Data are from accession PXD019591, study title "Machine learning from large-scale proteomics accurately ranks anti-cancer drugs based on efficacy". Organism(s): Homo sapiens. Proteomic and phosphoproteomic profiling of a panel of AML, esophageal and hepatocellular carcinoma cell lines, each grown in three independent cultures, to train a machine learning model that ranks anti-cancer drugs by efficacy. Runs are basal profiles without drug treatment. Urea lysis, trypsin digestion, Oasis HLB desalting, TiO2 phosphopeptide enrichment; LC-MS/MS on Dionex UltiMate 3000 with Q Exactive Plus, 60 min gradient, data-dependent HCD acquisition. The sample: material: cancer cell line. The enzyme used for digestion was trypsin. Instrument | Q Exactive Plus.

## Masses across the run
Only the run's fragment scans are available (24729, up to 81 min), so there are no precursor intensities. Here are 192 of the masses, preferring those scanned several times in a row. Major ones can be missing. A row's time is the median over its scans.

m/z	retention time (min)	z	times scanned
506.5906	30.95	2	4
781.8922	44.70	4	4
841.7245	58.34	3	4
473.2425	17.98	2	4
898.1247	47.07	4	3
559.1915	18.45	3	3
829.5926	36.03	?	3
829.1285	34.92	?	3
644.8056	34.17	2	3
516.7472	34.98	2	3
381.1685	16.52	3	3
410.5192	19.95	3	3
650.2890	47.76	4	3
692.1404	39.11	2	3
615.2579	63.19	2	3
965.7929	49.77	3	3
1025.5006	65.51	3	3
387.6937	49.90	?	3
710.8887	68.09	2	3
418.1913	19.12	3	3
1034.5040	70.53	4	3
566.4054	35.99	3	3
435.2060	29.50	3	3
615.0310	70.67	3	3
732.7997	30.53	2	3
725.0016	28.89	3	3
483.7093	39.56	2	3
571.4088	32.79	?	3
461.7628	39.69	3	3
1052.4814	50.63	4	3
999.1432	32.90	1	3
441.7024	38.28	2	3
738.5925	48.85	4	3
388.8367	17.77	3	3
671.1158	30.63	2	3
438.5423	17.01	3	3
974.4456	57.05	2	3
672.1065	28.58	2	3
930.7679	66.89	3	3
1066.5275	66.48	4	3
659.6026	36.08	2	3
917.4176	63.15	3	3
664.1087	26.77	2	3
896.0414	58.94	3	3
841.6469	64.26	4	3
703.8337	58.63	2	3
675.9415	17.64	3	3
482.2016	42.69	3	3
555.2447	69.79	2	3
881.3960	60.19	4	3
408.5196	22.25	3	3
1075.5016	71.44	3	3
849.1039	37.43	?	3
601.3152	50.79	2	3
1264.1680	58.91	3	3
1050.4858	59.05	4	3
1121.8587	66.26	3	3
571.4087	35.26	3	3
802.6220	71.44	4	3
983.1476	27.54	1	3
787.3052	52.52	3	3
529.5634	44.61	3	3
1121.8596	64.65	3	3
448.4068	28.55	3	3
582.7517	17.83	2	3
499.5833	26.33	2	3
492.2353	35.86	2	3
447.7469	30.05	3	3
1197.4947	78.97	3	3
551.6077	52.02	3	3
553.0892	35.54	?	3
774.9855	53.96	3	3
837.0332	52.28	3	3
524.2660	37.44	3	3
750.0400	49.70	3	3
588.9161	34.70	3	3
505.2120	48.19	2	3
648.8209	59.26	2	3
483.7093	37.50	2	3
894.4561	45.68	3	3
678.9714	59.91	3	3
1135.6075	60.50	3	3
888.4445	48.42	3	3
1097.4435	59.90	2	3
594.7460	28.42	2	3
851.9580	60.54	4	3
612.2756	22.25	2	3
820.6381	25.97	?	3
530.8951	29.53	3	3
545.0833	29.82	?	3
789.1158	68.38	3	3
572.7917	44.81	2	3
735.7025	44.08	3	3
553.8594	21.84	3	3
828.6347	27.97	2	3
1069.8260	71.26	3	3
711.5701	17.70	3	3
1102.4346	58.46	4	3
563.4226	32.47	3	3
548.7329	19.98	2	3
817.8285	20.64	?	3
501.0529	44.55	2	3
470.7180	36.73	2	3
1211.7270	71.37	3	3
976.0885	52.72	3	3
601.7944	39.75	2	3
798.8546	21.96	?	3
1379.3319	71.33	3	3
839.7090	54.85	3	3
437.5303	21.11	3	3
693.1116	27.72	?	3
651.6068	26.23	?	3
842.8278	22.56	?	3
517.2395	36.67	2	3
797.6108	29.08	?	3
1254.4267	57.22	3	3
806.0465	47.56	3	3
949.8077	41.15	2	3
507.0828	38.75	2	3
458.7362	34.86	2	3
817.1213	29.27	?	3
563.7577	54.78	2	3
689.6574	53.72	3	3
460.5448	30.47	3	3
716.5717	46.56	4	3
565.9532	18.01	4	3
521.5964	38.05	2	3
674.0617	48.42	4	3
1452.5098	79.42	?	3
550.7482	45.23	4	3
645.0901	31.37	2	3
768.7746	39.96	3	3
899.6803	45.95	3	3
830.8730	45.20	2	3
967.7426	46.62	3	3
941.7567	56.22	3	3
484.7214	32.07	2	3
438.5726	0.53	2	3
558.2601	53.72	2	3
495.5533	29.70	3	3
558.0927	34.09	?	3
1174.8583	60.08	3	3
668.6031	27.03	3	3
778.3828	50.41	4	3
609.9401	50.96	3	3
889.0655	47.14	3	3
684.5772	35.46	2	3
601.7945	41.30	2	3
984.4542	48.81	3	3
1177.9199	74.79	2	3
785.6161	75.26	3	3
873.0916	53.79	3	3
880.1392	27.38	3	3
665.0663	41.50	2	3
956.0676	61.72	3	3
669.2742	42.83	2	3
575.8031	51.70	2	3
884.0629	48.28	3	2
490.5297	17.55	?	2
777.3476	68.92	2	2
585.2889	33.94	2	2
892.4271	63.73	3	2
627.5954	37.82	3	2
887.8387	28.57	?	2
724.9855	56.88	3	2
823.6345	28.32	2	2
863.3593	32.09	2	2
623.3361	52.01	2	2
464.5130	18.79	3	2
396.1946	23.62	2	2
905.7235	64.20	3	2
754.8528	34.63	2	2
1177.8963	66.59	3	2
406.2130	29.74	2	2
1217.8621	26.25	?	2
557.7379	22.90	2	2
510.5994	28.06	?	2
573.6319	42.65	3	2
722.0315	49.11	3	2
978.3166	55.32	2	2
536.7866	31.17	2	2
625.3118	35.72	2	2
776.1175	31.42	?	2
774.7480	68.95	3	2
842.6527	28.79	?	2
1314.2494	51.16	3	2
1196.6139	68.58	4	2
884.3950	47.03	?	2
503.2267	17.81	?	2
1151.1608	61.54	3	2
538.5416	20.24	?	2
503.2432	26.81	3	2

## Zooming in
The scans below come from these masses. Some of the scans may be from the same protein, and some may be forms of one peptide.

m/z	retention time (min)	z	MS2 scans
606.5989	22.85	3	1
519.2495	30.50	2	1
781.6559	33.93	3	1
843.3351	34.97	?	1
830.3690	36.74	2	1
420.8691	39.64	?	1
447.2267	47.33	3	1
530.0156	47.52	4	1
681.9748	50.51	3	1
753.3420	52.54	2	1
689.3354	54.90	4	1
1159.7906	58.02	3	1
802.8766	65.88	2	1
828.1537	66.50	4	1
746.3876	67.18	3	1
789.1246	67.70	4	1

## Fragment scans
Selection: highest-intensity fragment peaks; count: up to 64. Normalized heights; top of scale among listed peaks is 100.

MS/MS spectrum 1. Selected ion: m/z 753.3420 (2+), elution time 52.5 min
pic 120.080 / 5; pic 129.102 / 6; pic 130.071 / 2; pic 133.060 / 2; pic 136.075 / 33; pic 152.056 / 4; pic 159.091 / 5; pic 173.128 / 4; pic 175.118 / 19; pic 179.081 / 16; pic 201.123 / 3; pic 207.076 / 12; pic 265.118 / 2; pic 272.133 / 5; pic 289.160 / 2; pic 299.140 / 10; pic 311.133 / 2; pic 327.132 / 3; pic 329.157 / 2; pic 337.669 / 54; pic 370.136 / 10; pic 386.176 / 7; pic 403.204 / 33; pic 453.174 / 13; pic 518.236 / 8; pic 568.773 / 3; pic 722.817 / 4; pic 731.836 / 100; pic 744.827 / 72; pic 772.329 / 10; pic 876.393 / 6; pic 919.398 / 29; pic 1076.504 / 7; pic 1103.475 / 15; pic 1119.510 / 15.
Peak identities: {"immonium F": 120.080, "immonium Y": 136.075, "internal TV-CO": 173.128, "y1": 175.118, "a1": 179.081, "internal TV": 201.123, "b1": 207.076, "internal YT": 265.118, "y2-NH3": 272.133, "y2": 289.160, "y5-NH3++": 329.157, "y5++": 337.669, "b2": 370.136, "y3-NH3": 386.176, "y3": 403.204, "b3-H2O": 453.174, "y4": 518.236, "y9++": 568.773, "precursor-NH3++": 744.827, "y6-NH3": 772.329, "y7-NH3": 919.398, "b8": 1103.475, "y9-NH3": 1119.510}
Match: [Carbamyl]-YYTVFDRDNNR (prob. 90%)
Protein: Cathepsin D (CTSD, P07339)

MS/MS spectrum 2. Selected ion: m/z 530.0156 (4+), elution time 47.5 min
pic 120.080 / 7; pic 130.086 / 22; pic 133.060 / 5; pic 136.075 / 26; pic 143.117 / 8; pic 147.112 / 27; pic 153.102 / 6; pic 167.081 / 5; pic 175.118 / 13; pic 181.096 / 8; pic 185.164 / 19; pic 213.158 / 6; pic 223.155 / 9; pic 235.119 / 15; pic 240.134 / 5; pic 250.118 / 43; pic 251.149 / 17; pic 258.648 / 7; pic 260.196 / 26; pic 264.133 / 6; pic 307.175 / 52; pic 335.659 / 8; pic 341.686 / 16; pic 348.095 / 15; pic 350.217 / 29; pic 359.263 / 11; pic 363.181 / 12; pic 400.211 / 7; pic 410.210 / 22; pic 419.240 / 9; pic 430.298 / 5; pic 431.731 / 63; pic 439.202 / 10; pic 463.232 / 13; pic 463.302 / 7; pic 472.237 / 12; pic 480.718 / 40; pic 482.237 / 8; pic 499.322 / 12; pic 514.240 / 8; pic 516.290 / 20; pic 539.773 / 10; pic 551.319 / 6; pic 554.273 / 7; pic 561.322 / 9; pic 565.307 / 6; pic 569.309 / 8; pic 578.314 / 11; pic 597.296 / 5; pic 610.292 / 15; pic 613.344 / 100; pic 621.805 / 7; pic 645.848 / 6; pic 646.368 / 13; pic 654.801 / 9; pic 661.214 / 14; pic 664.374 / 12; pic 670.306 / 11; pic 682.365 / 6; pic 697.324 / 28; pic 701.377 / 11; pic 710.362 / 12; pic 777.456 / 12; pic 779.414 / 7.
Peak identities: {"y1-NH3": 130.086, "immonium Y": 136.075, "y1": 147.112, "a2": 185.164, "b2": 213.158, "y2": 260.196, "b3": 350.217, "y3": 359.263, "y4": 430.298, "b4": 463.302, "y5-H3PO4": 499.322, "b11-H2O++": 569.309, "b11++": 578.314, "y5": 597.296, "y12-H3PO4++": 621.805, "b6-H2O": 646.368, "b6": 664.374, "y7-H3PO4": 701.377, "b7": 777.456}
Match: VIHLSNLPHSGYSDS[Phospho]AVLK (prob. 85%); else VIHLSNLPHSGYS[Phospho]DSAVLK (prob. 10%)
The fragments leave the site open.
Protein: Matrin-3 (MATR3, P43243)

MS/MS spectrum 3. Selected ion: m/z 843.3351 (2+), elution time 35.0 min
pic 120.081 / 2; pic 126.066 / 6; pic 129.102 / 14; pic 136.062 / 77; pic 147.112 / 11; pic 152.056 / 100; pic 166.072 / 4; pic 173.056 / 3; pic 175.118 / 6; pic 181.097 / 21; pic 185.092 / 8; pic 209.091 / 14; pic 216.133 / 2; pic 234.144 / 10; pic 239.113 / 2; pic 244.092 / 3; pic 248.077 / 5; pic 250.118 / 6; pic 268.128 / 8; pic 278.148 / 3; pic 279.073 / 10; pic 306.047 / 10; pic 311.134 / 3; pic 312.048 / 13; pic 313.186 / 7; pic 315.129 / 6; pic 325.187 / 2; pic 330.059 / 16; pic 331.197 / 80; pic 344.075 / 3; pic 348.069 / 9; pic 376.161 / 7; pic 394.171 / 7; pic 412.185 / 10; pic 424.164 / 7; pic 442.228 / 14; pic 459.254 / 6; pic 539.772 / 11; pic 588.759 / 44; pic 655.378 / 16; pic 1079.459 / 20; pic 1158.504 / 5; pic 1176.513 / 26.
Peak identities: {"y1-H2O": 129.102, "y1": 147.112, "internal PS": 185.092, "y2-H2O": 216.133, "y2": 234.144, "b4-H3PO4": 311.134, "y3-H2O": 313.186, "internal PVQ": 325.187, "y3": 331.197, "b5-H3PO4": 412.185, "y4-NH3": 442.228, "y4": 459.254, "y10-H3PO4++": 539.772, "y10++": 588.759, "y6": 655.378, "y9": 1079.459, "y10-H2O": 1158.504, "y10": 1176.513}
Match: GSS[Phospho]PTPPC[Carbamidomethyl]S[Phospho]PVQPSK (prob. 80%); else GS[Phospho]SPTPPC[Carbamidomethyl]S[Phospho]PVQPSK (prob. 10%); else GSSPT[Phospho]PPC[Carbamidomethyl]S[Phospho]PVQPSK (prob. 5%)
The fragments leave the site open.
Protein: Double-stranded RNA-binding protein Staufen homolog 2 (STAU2, Q9NUL3)

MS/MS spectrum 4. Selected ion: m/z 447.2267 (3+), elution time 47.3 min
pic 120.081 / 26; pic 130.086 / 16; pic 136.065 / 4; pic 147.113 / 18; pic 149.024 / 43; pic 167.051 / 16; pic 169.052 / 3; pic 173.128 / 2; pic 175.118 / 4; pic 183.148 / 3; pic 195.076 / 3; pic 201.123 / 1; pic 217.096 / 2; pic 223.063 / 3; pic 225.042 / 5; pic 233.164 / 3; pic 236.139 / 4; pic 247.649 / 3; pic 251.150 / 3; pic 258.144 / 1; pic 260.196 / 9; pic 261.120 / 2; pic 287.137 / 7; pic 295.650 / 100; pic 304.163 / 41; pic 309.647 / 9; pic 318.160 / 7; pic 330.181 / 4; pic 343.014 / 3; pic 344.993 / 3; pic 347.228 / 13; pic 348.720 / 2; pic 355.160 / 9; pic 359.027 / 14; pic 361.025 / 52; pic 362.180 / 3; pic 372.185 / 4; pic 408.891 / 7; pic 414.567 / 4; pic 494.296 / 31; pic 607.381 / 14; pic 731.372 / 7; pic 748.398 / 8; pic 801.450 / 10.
Peak identities: {"immonium F": 120.081, "y1-NH3": 130.086, "y1": 147.113, "y4++": 247.649, "b2": 258.144, "y2": 260.196, "b6-H3PO4++": 318.160, "y3": 347.228, "b3-NH3": 355.160, "b3": 372.185, "precursor-H3PO4+++": 414.567, "y4": 494.296, "y5": 607.381, "b7-H3PO4": 748.398}
Match: KENPS[Phospho]PLFSIK (prob. 99%)
Protein: PHD and RING finger domain-containing protein 1 (PHRF1, Q9P1Y6)

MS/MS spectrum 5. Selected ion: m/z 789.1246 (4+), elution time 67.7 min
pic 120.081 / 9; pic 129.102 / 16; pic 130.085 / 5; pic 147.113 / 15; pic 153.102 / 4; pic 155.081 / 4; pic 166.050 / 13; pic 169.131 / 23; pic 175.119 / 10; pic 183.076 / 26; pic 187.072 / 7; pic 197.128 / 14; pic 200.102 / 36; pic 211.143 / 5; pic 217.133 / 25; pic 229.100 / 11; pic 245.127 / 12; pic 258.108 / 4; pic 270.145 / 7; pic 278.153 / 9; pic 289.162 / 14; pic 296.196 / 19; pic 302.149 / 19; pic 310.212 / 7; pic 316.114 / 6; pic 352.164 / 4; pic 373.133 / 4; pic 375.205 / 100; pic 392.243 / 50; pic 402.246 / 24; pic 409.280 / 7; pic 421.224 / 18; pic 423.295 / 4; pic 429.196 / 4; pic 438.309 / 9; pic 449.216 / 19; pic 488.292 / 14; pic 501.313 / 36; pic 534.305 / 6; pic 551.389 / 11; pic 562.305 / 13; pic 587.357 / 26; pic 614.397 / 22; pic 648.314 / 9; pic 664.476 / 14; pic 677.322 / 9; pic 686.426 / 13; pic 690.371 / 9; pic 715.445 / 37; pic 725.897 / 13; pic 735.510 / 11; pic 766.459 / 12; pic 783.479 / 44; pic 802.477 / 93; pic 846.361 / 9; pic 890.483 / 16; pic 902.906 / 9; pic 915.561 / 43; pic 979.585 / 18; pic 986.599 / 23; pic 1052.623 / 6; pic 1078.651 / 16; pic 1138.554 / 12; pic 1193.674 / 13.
Peak identities: {"immonium F": 120.081, "y1-H2O": 129.102, "y1-NH3": 130.085, "y1": 147.113, "b2-NH3": 183.076, "b2": 200.102, "internal PAT": 270.145, "y2": 278.153, "internal PVV": 296.196, "internal PFG": 302.149, "internal VIP": 310.212, "internal DAE": 316.114, "internal FGF": 352.164, "y3": 375.205, "y7++": 392.243, "internal PVVI": 409.280, "internal PFGF": 449.216, "y4": 488.292, "internal PFGFI": 562.305, "y5": 587.357, "b6": 648.314, "y6": 686.426, "y7-NH3": 766.459, "y7": 783.479, "y16++": 890.483, "y10": 1052.623}
Match: AQPFGFIDS[Phospho]DTDAEEERIPATPVVIPMK (prob. 65%); else AQPFGFIDSDT[Phospho]DAEEERIPATPVVIPMK (prob. 20%)
The fragments leave the site open.
Protein: Mediator of DNA damage checkpoint protein 1 (MDC1, Q14676)
Likely co-fragmented peptide: KPLVIIAEDVDGEALSTLVLNR [z=3] - y1 175.119, y2 289.162, y3 402.246, b4 438.309, y4 501.313, b5 551.389, y5 614.397, b6 664.476, y6 715.445, b7 735.510, y7 802.477, y8 915.561, b9 979.585, y9 986.599, b10 1078.651, b11 1193.674

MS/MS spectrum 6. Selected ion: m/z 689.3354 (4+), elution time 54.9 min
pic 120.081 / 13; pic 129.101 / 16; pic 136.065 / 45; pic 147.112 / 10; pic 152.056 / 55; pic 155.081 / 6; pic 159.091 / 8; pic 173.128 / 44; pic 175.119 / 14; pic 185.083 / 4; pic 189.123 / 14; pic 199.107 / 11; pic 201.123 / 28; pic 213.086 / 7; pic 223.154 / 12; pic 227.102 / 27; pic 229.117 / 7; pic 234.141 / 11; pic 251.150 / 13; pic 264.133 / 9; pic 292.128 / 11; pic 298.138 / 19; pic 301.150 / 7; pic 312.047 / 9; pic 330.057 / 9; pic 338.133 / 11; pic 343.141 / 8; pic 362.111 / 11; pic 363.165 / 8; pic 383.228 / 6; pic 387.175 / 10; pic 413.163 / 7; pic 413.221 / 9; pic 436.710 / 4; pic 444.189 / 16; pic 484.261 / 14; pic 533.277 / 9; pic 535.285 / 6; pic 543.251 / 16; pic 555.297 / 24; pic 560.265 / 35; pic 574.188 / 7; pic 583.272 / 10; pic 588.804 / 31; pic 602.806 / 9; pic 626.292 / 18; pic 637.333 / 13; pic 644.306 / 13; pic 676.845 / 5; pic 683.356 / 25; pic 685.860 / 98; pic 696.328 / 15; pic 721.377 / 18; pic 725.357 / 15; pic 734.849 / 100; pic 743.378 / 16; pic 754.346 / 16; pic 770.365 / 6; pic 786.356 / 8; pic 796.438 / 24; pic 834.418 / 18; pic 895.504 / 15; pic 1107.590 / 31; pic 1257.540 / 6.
Peak identities: {"a2": 173.128, "y1": 175.119, "internal EP-CO": 199.107, "b2": 201.123, "internal PD": 213.086, "internal EP": 227.102, "internal VE": 229.117, "internal PEA": 298.138, "internal PPS[Phospho]": 362.111, "y3": 413.221, "b4-H2O": 444.189, "y4": 484.261, "y5": 555.297, "internal PPS[Phospho]PD": 574.188, "y11-H3PO4++": 588.804, "y12-H3PO4++": 637.333, "b6-H2O": 644.306, "y6": 683.356, "y13-H3PO4++": 685.860, "y14-H3PO4++": 721.377, "y13++": 734.849, "b7-H2O": 743.378, "y14++": 770.365, "y7": 796.438, "y16-H3PO4++": 834.418, "y8": 895.504, "y10": 1107.590}
Match: TVTC[Carbamidomethyl]VTVVEPEAPPS[Phospho]PDVLQAATHR (prob. 99%)
Protein: PHD and RING finger domain-containing protein 1 (PHRF1, Q9P1Y6)

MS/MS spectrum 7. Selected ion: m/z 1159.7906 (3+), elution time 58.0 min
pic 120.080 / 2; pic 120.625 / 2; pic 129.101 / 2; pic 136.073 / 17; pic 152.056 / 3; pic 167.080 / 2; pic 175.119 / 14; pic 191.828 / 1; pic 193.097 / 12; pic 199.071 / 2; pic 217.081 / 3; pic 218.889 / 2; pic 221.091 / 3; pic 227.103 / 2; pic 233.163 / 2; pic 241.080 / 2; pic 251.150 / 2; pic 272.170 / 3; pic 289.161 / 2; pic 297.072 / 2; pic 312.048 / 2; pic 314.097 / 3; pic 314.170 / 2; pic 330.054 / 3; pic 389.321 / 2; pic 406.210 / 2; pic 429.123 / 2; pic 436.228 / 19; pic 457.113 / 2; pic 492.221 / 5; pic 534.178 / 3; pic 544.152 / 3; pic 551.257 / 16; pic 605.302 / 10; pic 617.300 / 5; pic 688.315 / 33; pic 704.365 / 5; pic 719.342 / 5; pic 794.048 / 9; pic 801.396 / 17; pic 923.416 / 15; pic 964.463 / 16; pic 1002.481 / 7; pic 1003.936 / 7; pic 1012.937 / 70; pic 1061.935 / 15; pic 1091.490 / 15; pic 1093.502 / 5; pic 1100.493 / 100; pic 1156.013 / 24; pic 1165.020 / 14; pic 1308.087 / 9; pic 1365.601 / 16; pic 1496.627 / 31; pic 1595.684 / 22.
Peak identities: {"immonium F": 120.080, "immonium Y": 136.073, "y1": 175.119, "a2": 193.097, "internal DT-H2O": 199.071, "internal DT": 217.081, "b2": 221.091, "internal EP": 227.103, "internal HL": 251.150, "y2": 289.161, "y3": 436.228, "internal PEQH": 492.221, "b5-H3PO4": 534.178, "y4": 551.257, "internal PEQHL": 605.302, "y5": 688.315, "internal PEQHLV": 704.365, "y6": 801.396, "y14++": 923.416, "y7": 964.463, "y17-H2O++": 1091.490, "y8": 1093.502, "y17++": 1100.493, "y18-H2O++": 1156.013, "y18++": 1165.020, "y11": 1496.627, "y12": 1595.684}
Match: GYDS[Phospho]EDDTWEPEQHLVNC[Carbamidomethyl]EEYIHDFNR (prob. 80%); else GYDSEDDT[Phospho]WEPEQHLVNC[Carbamidomethyl]EEYIHDFNR (prob. 15%)
The fragments leave the site open.
Protein: Chromodomain Y-like protein (CDYL, Q9Y232)

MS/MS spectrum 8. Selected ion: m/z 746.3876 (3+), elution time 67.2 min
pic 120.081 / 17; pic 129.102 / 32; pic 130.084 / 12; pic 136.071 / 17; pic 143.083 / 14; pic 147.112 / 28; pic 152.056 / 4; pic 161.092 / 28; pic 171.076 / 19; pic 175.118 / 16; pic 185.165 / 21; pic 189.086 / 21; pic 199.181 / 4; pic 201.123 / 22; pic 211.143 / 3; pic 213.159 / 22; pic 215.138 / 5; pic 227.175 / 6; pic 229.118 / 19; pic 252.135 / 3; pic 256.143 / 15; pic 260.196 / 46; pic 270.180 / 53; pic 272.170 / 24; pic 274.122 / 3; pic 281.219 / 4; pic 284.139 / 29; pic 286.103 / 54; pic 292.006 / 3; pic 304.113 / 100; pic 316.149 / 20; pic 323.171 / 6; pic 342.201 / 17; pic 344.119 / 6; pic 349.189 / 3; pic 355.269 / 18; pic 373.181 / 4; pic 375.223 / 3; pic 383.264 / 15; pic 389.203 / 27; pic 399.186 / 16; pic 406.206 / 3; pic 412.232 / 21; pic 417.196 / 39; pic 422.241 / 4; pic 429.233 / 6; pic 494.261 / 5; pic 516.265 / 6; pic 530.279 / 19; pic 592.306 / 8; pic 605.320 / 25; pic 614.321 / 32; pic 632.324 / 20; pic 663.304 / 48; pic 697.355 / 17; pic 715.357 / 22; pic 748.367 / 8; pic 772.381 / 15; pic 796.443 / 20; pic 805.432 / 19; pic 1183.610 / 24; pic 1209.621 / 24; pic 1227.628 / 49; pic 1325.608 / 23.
Peak identities: {"y1-H2O": 129.102, "y1-NH3": 130.084, "y1": 147.112, "a2": 161.092, "b2-H2O": 171.076, "internal IV-CO": 185.165, "b2": 189.086, "internal LI-CO": 199.181, "internal DL-CO": 201.123, "internal LP": 211.143, "internal IV": 213.159, "internal LI": 227.175, "internal DL": 229.118, "internal PW-CO": 256.143, "y2": 260.196, "internal VLG": 270.180, "internal PW": 284.139, "b3-H2O": 286.103, "b3": 304.113, "internal SDL": 316.149, "internal DLI": 342.201, "y3": 375.223, "internal IVLG": 383.264, "a4": 389.203, "b4-H2O": 399.186, "internal PWK": 412.232, "b4": 417.196, "internal SDLI": 429.233, "b5": 530.279, "y5": 632.324, "y10++": 663.304, "y6-H3PO4": 715.357, "y12++": 748.367, "y10-H3PO4": 1227.628, "y10": 1325.608}
Match: TSDLIVLGLPWKTT[Phospho]EQDLK (prob. 80%); else TSDLIVLGLPWKT[Phospho]TEQDLK (prob. 15%)
The fragments leave the site open.
Protein: TAR DNA-binding protein 43 (TARDBP, Q13148)

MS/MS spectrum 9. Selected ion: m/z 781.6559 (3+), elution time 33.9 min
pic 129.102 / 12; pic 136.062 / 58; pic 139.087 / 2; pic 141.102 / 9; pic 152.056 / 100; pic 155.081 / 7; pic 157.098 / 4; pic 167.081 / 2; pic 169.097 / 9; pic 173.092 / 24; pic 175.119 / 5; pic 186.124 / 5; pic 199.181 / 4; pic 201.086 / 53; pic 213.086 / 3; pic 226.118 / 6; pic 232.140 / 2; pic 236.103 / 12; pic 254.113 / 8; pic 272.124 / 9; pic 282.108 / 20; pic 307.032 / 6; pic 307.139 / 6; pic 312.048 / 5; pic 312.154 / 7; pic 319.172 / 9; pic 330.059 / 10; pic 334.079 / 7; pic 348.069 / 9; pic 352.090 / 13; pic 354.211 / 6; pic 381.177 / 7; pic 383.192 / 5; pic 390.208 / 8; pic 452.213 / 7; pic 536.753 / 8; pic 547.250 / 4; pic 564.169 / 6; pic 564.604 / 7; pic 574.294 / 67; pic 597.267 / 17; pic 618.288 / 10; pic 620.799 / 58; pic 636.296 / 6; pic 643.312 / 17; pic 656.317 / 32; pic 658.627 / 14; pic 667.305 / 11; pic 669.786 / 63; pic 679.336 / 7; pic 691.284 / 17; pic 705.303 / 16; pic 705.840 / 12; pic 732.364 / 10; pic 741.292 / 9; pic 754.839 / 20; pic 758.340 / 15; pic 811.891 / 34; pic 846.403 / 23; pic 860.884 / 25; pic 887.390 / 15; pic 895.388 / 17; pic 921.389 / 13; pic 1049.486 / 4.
Peak identities: {"internal AP-CO": 141.102, "internal AP": 169.097, "a2": 173.092, "y1": 175.119, "internal GK": 186.124, "b2": 201.086, "internal PD": 213.086, "internal PAG": 226.118, "y2": 232.140, "b3-H2O": 254.113, "b3": 272.124, "internal PDV": 312.154, "y3": 319.172, "internal PSS[Phospho]-H2O": 334.079, "internal PSS[Phospho]": 352.090, "internal PAGK": 354.211, "internal PDVA": 383.192, "y4": 390.208, "y11-H3PO4++": 536.753, "internal PSS[Phospho]PD": 564.169, "y6": 574.294, "y13-H3PO4++": 620.799, "y7-H3PO4": 643.312, "y14-H3PO4++": 656.317, "y13++": 669.786, "y20+++": 691.284, "y14++": 705.303, "y7": 741.292, "y15++": 754.839, "y8-H3PO4": 758.340, "y17-H3PO4++": 811.891, "y17++": 860.884, "y9-H3PO4": 887.390, "y18-H3PO4++": 895.388}
Match: AEAPSS[Phospho]PDVAPAGKEDS[Phospho]PSASGR (prob. 98%)
Protein: PHD and RING finger domain-containing protein 1 (PHRF1, Q9P1Y6)

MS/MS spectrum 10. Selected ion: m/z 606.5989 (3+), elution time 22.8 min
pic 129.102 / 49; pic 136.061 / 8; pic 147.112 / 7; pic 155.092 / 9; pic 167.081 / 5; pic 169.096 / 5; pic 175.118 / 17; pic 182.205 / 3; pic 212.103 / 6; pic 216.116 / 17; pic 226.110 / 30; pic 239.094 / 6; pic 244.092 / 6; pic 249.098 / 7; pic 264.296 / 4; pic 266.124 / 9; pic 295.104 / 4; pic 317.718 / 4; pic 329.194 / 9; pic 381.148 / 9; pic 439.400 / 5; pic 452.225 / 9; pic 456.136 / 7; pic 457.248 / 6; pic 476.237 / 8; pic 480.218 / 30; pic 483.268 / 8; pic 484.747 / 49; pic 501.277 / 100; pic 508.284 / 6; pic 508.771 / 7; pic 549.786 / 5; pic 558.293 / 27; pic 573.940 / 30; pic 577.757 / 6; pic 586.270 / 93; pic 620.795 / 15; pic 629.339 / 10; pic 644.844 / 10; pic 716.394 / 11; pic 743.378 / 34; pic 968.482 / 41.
Peak identities: {"y1": 175.118, "b2-NH3": 249.098, "b2": 266.124, "b3": 381.148, "a4": 452.225, "b4": 480.218, "y4-H2O": 483.268, "y4": 501.277, "precursor-H3PO4+++": 573.940, "y11-H3PO4++": 620.795, "y6": 716.394}
Match: HQDVPS[Phospho]QDDSKPTQR (prob. 85%); else HQDVPSQDDS[Phospho]KPTQR (prob. 5%)
The fragments leave the site open.
Protein: L-aminoadipate-semialdehyde dehydrogenase-phosphopantetheinyl transferase (AASDHPPT, Q9NRN7)

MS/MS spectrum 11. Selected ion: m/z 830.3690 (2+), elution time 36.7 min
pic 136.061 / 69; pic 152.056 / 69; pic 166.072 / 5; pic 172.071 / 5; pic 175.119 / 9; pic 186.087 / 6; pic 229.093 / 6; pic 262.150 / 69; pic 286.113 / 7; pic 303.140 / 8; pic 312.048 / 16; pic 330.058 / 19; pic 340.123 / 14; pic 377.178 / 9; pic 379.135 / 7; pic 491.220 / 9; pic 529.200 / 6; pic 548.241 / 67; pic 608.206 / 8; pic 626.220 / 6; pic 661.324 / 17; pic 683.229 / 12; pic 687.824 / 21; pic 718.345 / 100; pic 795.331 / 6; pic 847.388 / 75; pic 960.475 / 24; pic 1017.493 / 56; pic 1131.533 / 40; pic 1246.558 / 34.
Peak identities: {"b3": 172.071, "y1": 175.119, "internal GQ": 186.087, "b4": 229.093, "y2": 262.150, "b5": 286.113, "y3": 377.178, "y4": 491.220, "b7": 529.200, "y5": 548.241, "b8-NH3": 626.220, "y6": 661.324, "b9-NH3": 683.229, "y7": 718.345, "b10-H2O": 795.331, "y8": 847.388, "y9": 960.475, "y10": 1017.493, "y11": 1131.533, "y12": 1246.558}
Match: GGGGGQDNGLEGLGNDSR (prob. 99%)
Protein: U1 small nuclear ribonucleoprotein 70 kDa (SNRNP70, P08621)

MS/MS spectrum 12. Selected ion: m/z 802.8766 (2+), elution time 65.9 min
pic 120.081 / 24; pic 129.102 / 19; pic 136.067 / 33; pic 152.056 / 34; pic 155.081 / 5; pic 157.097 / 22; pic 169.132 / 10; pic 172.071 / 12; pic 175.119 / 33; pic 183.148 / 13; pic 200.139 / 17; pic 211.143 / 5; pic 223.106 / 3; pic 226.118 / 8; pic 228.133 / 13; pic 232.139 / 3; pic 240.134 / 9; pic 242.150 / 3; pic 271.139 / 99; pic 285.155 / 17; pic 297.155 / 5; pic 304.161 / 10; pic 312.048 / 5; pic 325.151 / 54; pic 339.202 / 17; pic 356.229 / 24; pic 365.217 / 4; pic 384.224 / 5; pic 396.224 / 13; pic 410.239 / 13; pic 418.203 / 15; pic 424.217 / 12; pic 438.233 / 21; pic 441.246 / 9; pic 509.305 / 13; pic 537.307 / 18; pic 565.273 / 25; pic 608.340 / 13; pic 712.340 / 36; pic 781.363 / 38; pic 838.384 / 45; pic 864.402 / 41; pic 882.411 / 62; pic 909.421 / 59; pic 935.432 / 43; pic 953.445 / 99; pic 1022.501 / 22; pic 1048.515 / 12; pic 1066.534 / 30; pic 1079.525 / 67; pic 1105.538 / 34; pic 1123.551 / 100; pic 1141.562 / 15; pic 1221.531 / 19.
Peak identities: {"immonium F": 120.081, "a2": 129.102, "b2": 157.097, "internal GN": 172.071, "y1": 175.119, "internal NL-CO": 200.139, "internal NL": 228.133, "internal GLA": 242.150, "b3": 271.139, "internal GNL": 285.155, "y2": 304.161, "a4": 356.229, "b4": 384.224, "y3": 418.203, "b5-NH3": 424.217, "b5": 441.246, "b6-NH3": 537.307, "y4": 565.273, "b7-NH3": 608.340, "y5": 712.340, "y6-H3PO4": 781.363, "y7-H3PO4": 882.411, "y8-H3PO4": 953.445, "y9-H3PO4": 1066.534, "y10-H3PO4": 1123.551, "y10": 1221.531}
Match: VGNLGLATS[Phospho]FFNER (prob. 95%)
Protein: ATP-dependent RNA helicase DDX3X (DDX3X, O00571)

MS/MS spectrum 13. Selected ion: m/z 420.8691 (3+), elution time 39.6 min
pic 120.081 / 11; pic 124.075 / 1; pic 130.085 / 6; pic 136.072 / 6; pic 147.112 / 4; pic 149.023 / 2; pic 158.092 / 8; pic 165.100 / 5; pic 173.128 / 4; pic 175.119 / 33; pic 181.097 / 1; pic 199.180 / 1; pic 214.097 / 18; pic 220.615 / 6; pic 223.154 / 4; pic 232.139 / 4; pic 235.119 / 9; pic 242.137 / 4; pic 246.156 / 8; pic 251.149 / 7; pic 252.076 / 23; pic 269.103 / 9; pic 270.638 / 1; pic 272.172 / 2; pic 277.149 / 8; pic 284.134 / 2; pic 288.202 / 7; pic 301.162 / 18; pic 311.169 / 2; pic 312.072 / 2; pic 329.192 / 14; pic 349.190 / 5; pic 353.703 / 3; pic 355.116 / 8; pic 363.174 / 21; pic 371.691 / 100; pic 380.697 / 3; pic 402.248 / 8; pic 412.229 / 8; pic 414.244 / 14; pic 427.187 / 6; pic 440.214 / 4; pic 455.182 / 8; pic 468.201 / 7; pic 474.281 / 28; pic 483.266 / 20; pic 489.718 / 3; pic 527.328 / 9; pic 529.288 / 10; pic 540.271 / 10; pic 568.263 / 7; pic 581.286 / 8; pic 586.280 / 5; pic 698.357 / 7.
Peak identities: {"y1-NH3": 158.092, "y3++": 165.100, "y1": 175.119, "y2": 232.139, "y5-H3PO4++": 242.137, "y3": 329.192, "b3": 355.116, "y4-H3PO4": 412.229, "b4": 468.201, "y5-H3PO4": 483.266, "b5": 581.286}
Match: GC[Carbamidomethyl]HLLVAT[Phospho]PGR (prob. 99%)
Protein: ATP-dependent RNA helicase DDX3X (DDX3X, O00571) (or a close relative)

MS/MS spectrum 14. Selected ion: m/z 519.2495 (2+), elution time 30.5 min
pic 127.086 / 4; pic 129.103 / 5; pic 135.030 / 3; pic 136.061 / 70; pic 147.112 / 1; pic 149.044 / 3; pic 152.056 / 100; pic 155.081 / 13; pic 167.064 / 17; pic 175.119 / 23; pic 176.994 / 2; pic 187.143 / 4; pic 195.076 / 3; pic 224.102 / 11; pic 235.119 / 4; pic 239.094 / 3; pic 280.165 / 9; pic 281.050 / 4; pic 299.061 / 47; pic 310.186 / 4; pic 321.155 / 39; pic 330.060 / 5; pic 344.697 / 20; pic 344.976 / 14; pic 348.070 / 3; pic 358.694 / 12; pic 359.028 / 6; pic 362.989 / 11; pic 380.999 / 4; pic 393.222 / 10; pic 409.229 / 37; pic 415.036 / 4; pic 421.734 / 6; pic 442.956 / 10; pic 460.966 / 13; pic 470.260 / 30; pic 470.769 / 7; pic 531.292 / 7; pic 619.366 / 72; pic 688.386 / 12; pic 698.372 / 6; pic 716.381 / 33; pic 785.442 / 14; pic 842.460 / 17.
Peak identities: {"a2": 127.086, "b2": 155.081, "y1": 175.119, "internal PH": 235.119, "y5++": 310.186, "b4-H3PO4": 321.155, "y6-H3PO4++": 344.697, "y7-H3PO4++": 393.222, "y3": 409.229, "y8-H3PO4++": 421.734, "precursor-H3PO4++": 470.260, "b6-H3PO4": 531.292, "y5": 619.366, "y6-H3PO4": 688.386, "y7-H3PO4": 785.442, "y8-H3PO4": 842.460}
Match: PGPS[Phospho]PLPHR (prob. 99%)
Protein: U1 small nuclear ribonucleoprotein 70 kDa (SNRNP70, P08621)

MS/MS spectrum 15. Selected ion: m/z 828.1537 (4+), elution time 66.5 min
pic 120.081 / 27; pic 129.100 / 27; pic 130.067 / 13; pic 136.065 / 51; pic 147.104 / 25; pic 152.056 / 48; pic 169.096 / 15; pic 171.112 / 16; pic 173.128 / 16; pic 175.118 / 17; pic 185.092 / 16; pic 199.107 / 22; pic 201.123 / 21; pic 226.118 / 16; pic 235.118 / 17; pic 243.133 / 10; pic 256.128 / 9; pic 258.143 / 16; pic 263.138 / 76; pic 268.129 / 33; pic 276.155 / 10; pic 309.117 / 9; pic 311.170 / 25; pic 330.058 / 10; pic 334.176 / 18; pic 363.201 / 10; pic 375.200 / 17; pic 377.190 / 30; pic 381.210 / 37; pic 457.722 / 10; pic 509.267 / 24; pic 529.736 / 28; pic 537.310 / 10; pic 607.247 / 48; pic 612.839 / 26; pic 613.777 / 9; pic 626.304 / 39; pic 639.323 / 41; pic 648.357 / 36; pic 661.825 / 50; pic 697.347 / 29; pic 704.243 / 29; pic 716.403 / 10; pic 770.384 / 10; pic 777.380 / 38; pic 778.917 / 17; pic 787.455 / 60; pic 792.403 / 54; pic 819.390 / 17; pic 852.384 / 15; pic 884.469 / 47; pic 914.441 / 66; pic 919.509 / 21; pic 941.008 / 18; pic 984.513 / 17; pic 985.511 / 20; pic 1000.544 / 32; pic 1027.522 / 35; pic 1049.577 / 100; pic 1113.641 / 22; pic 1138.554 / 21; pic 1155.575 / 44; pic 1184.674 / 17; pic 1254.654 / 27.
Peak identities: {"y1-H2O": 129.100, "y2-NH3++": 130.067, "internal PAS": 256.128, "y2-H2O": 258.143, "y2": 276.155, "y7++": 457.722, "y6": 777.380, "y13++": 792.403, "y15++": 884.469, "y7": 914.441, "y16++": 941.008, "y17++": 984.513, "y8": 1027.522, "y9-NH3": 1138.554, "y9": 1155.575, "y10": 1254.654}
Match: EQS[Phospho]PSQHGKDPASLLASELVQLHMQLEEK (prob. 70%); else EQSPS[Phospho]QHGKDPASLLASELVQLHMQLEEK (prob. 20%)
The fragments leave the site open.
Protein: Calmodulin-regulated spectrin-associated protein 1 (CAMSAP1, Q5T5Y3)

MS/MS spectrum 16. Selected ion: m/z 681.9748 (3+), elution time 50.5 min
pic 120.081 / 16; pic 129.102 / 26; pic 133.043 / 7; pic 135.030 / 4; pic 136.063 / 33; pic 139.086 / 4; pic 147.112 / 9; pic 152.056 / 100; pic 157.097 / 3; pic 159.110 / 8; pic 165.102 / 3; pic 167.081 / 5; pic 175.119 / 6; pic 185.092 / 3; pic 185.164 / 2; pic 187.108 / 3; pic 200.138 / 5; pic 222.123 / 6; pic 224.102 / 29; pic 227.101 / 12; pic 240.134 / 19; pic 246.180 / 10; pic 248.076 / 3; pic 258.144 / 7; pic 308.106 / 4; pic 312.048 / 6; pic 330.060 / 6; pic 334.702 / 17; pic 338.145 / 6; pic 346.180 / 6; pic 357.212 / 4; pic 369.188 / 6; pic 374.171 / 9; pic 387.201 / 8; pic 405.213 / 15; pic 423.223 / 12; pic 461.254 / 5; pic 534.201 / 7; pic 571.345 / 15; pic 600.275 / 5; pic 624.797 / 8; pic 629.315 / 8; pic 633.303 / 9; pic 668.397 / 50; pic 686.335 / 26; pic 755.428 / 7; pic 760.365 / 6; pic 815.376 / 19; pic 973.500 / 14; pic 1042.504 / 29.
Peak identities: {"immonium F": 120.081, "y1-H2O": 129.102, "immonium C(cam)": 133.043, "y1": 147.112, "b2-H2O": 240.134, "y2": 246.180, "b2": 258.144, "y6++": 334.702, "y3-H2O": 357.212, "internal FPE": 374.171, "b3-H2O": 387.201, "b3": 405.213, "internal PPVE": 423.223, "y9-H3PO4++": 461.254, "internal PEFC[Carbamidomethyl]": 534.201, "y5": 571.345, "y6": 668.397, "y7": 755.428, "b6-H2O": 760.365}
Match: EKFPEFC[Carbamidomethyl]SS[Phospho]PSPPVEVK (prob. 95%)
Protein: Integrator complex subunit 3 (INTS3, Q68E01)

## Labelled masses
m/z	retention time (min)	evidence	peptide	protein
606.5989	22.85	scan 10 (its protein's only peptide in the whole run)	HQDVPS[Phospho]QDDSKPTQR (site uncertain)	AASDHPPT (rests on one peptide)
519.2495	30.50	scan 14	PGPS[Phospho]PLPHR	SNRNP70
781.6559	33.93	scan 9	AEAPSS[Phospho]PDVAPAGKEDS[Phospho]PSASGR	PHRF1
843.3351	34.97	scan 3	GSS[Phospho]PTPPC[Carbamidomethyl]S[Phospho]PVQPSK (site uncertain)	STAU2
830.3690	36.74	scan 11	GGGGGQDNGLEGLGNDSR	SNRNP70
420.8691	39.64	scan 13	GC[Carbamidomethyl]HLLVAT[Phospho]PGR	DDX3X (or a close relative)
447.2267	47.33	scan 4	KENPS[Phospho]PLFSIK	PHRF1
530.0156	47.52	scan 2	VIHLSNLPHSGYSDS[Phospho]AVLK (site uncertain)	MATR3
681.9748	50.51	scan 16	EKFPEFC[Carbamidomethyl]SS[Phospho]PSPPVEVK	INTS3
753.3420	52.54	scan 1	[Carbamyl]-YYTVFDRDNNR	CTSD
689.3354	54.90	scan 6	TVTC[Carbamidomethyl]VTVVEPEAPPS[Phospho]PDVLQAATHR	PHRF1
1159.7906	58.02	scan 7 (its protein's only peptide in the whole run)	GYDS[Phospho]EDDTWEPEQHLVNC[Carbamidomethyl]EEYIHDFNR (site uncertain)	CDYL (rests on one peptide)
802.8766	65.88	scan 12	VGNLGLATS[Phospho]FFNER	DDX3X
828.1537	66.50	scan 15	EQS[Phospho]PSQHGKDPASLLASELVQLHMQLEEK (site uncertain)	CAMSAP1
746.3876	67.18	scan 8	TSDLIVLGLPWKTT[Phospho]EQDLK (site uncertain)	TARDBP
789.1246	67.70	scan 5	AQPFGFIDS[Phospho]DTDAEEERIPATPVVIPMK (site uncertain)	MDC1

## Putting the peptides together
- Scans 4, 6 and 9: 3 peptides of PHD and RING finger domain-containing protein 1 (PHRF1, Q9P1Y6). These scans cover residues 810-820, 959-983 and 1355-1377 of its 1649 residues.
- Scans 11 and 14: 2 peptides of U1 small nuclear ribonucleoprotein 70 kDa (SNRNP70, P08621). These scans cover residues 223-231 and 394-411 of its 437 residues.
- Scans 12 and 13: 2 peptides of ATP-dependent RNA helicase DDX3X (DDX3X, O00571). These scans cover residues 316-326 and 535-548 of its 662 residues. 1 of the peptides could also come from a close relative.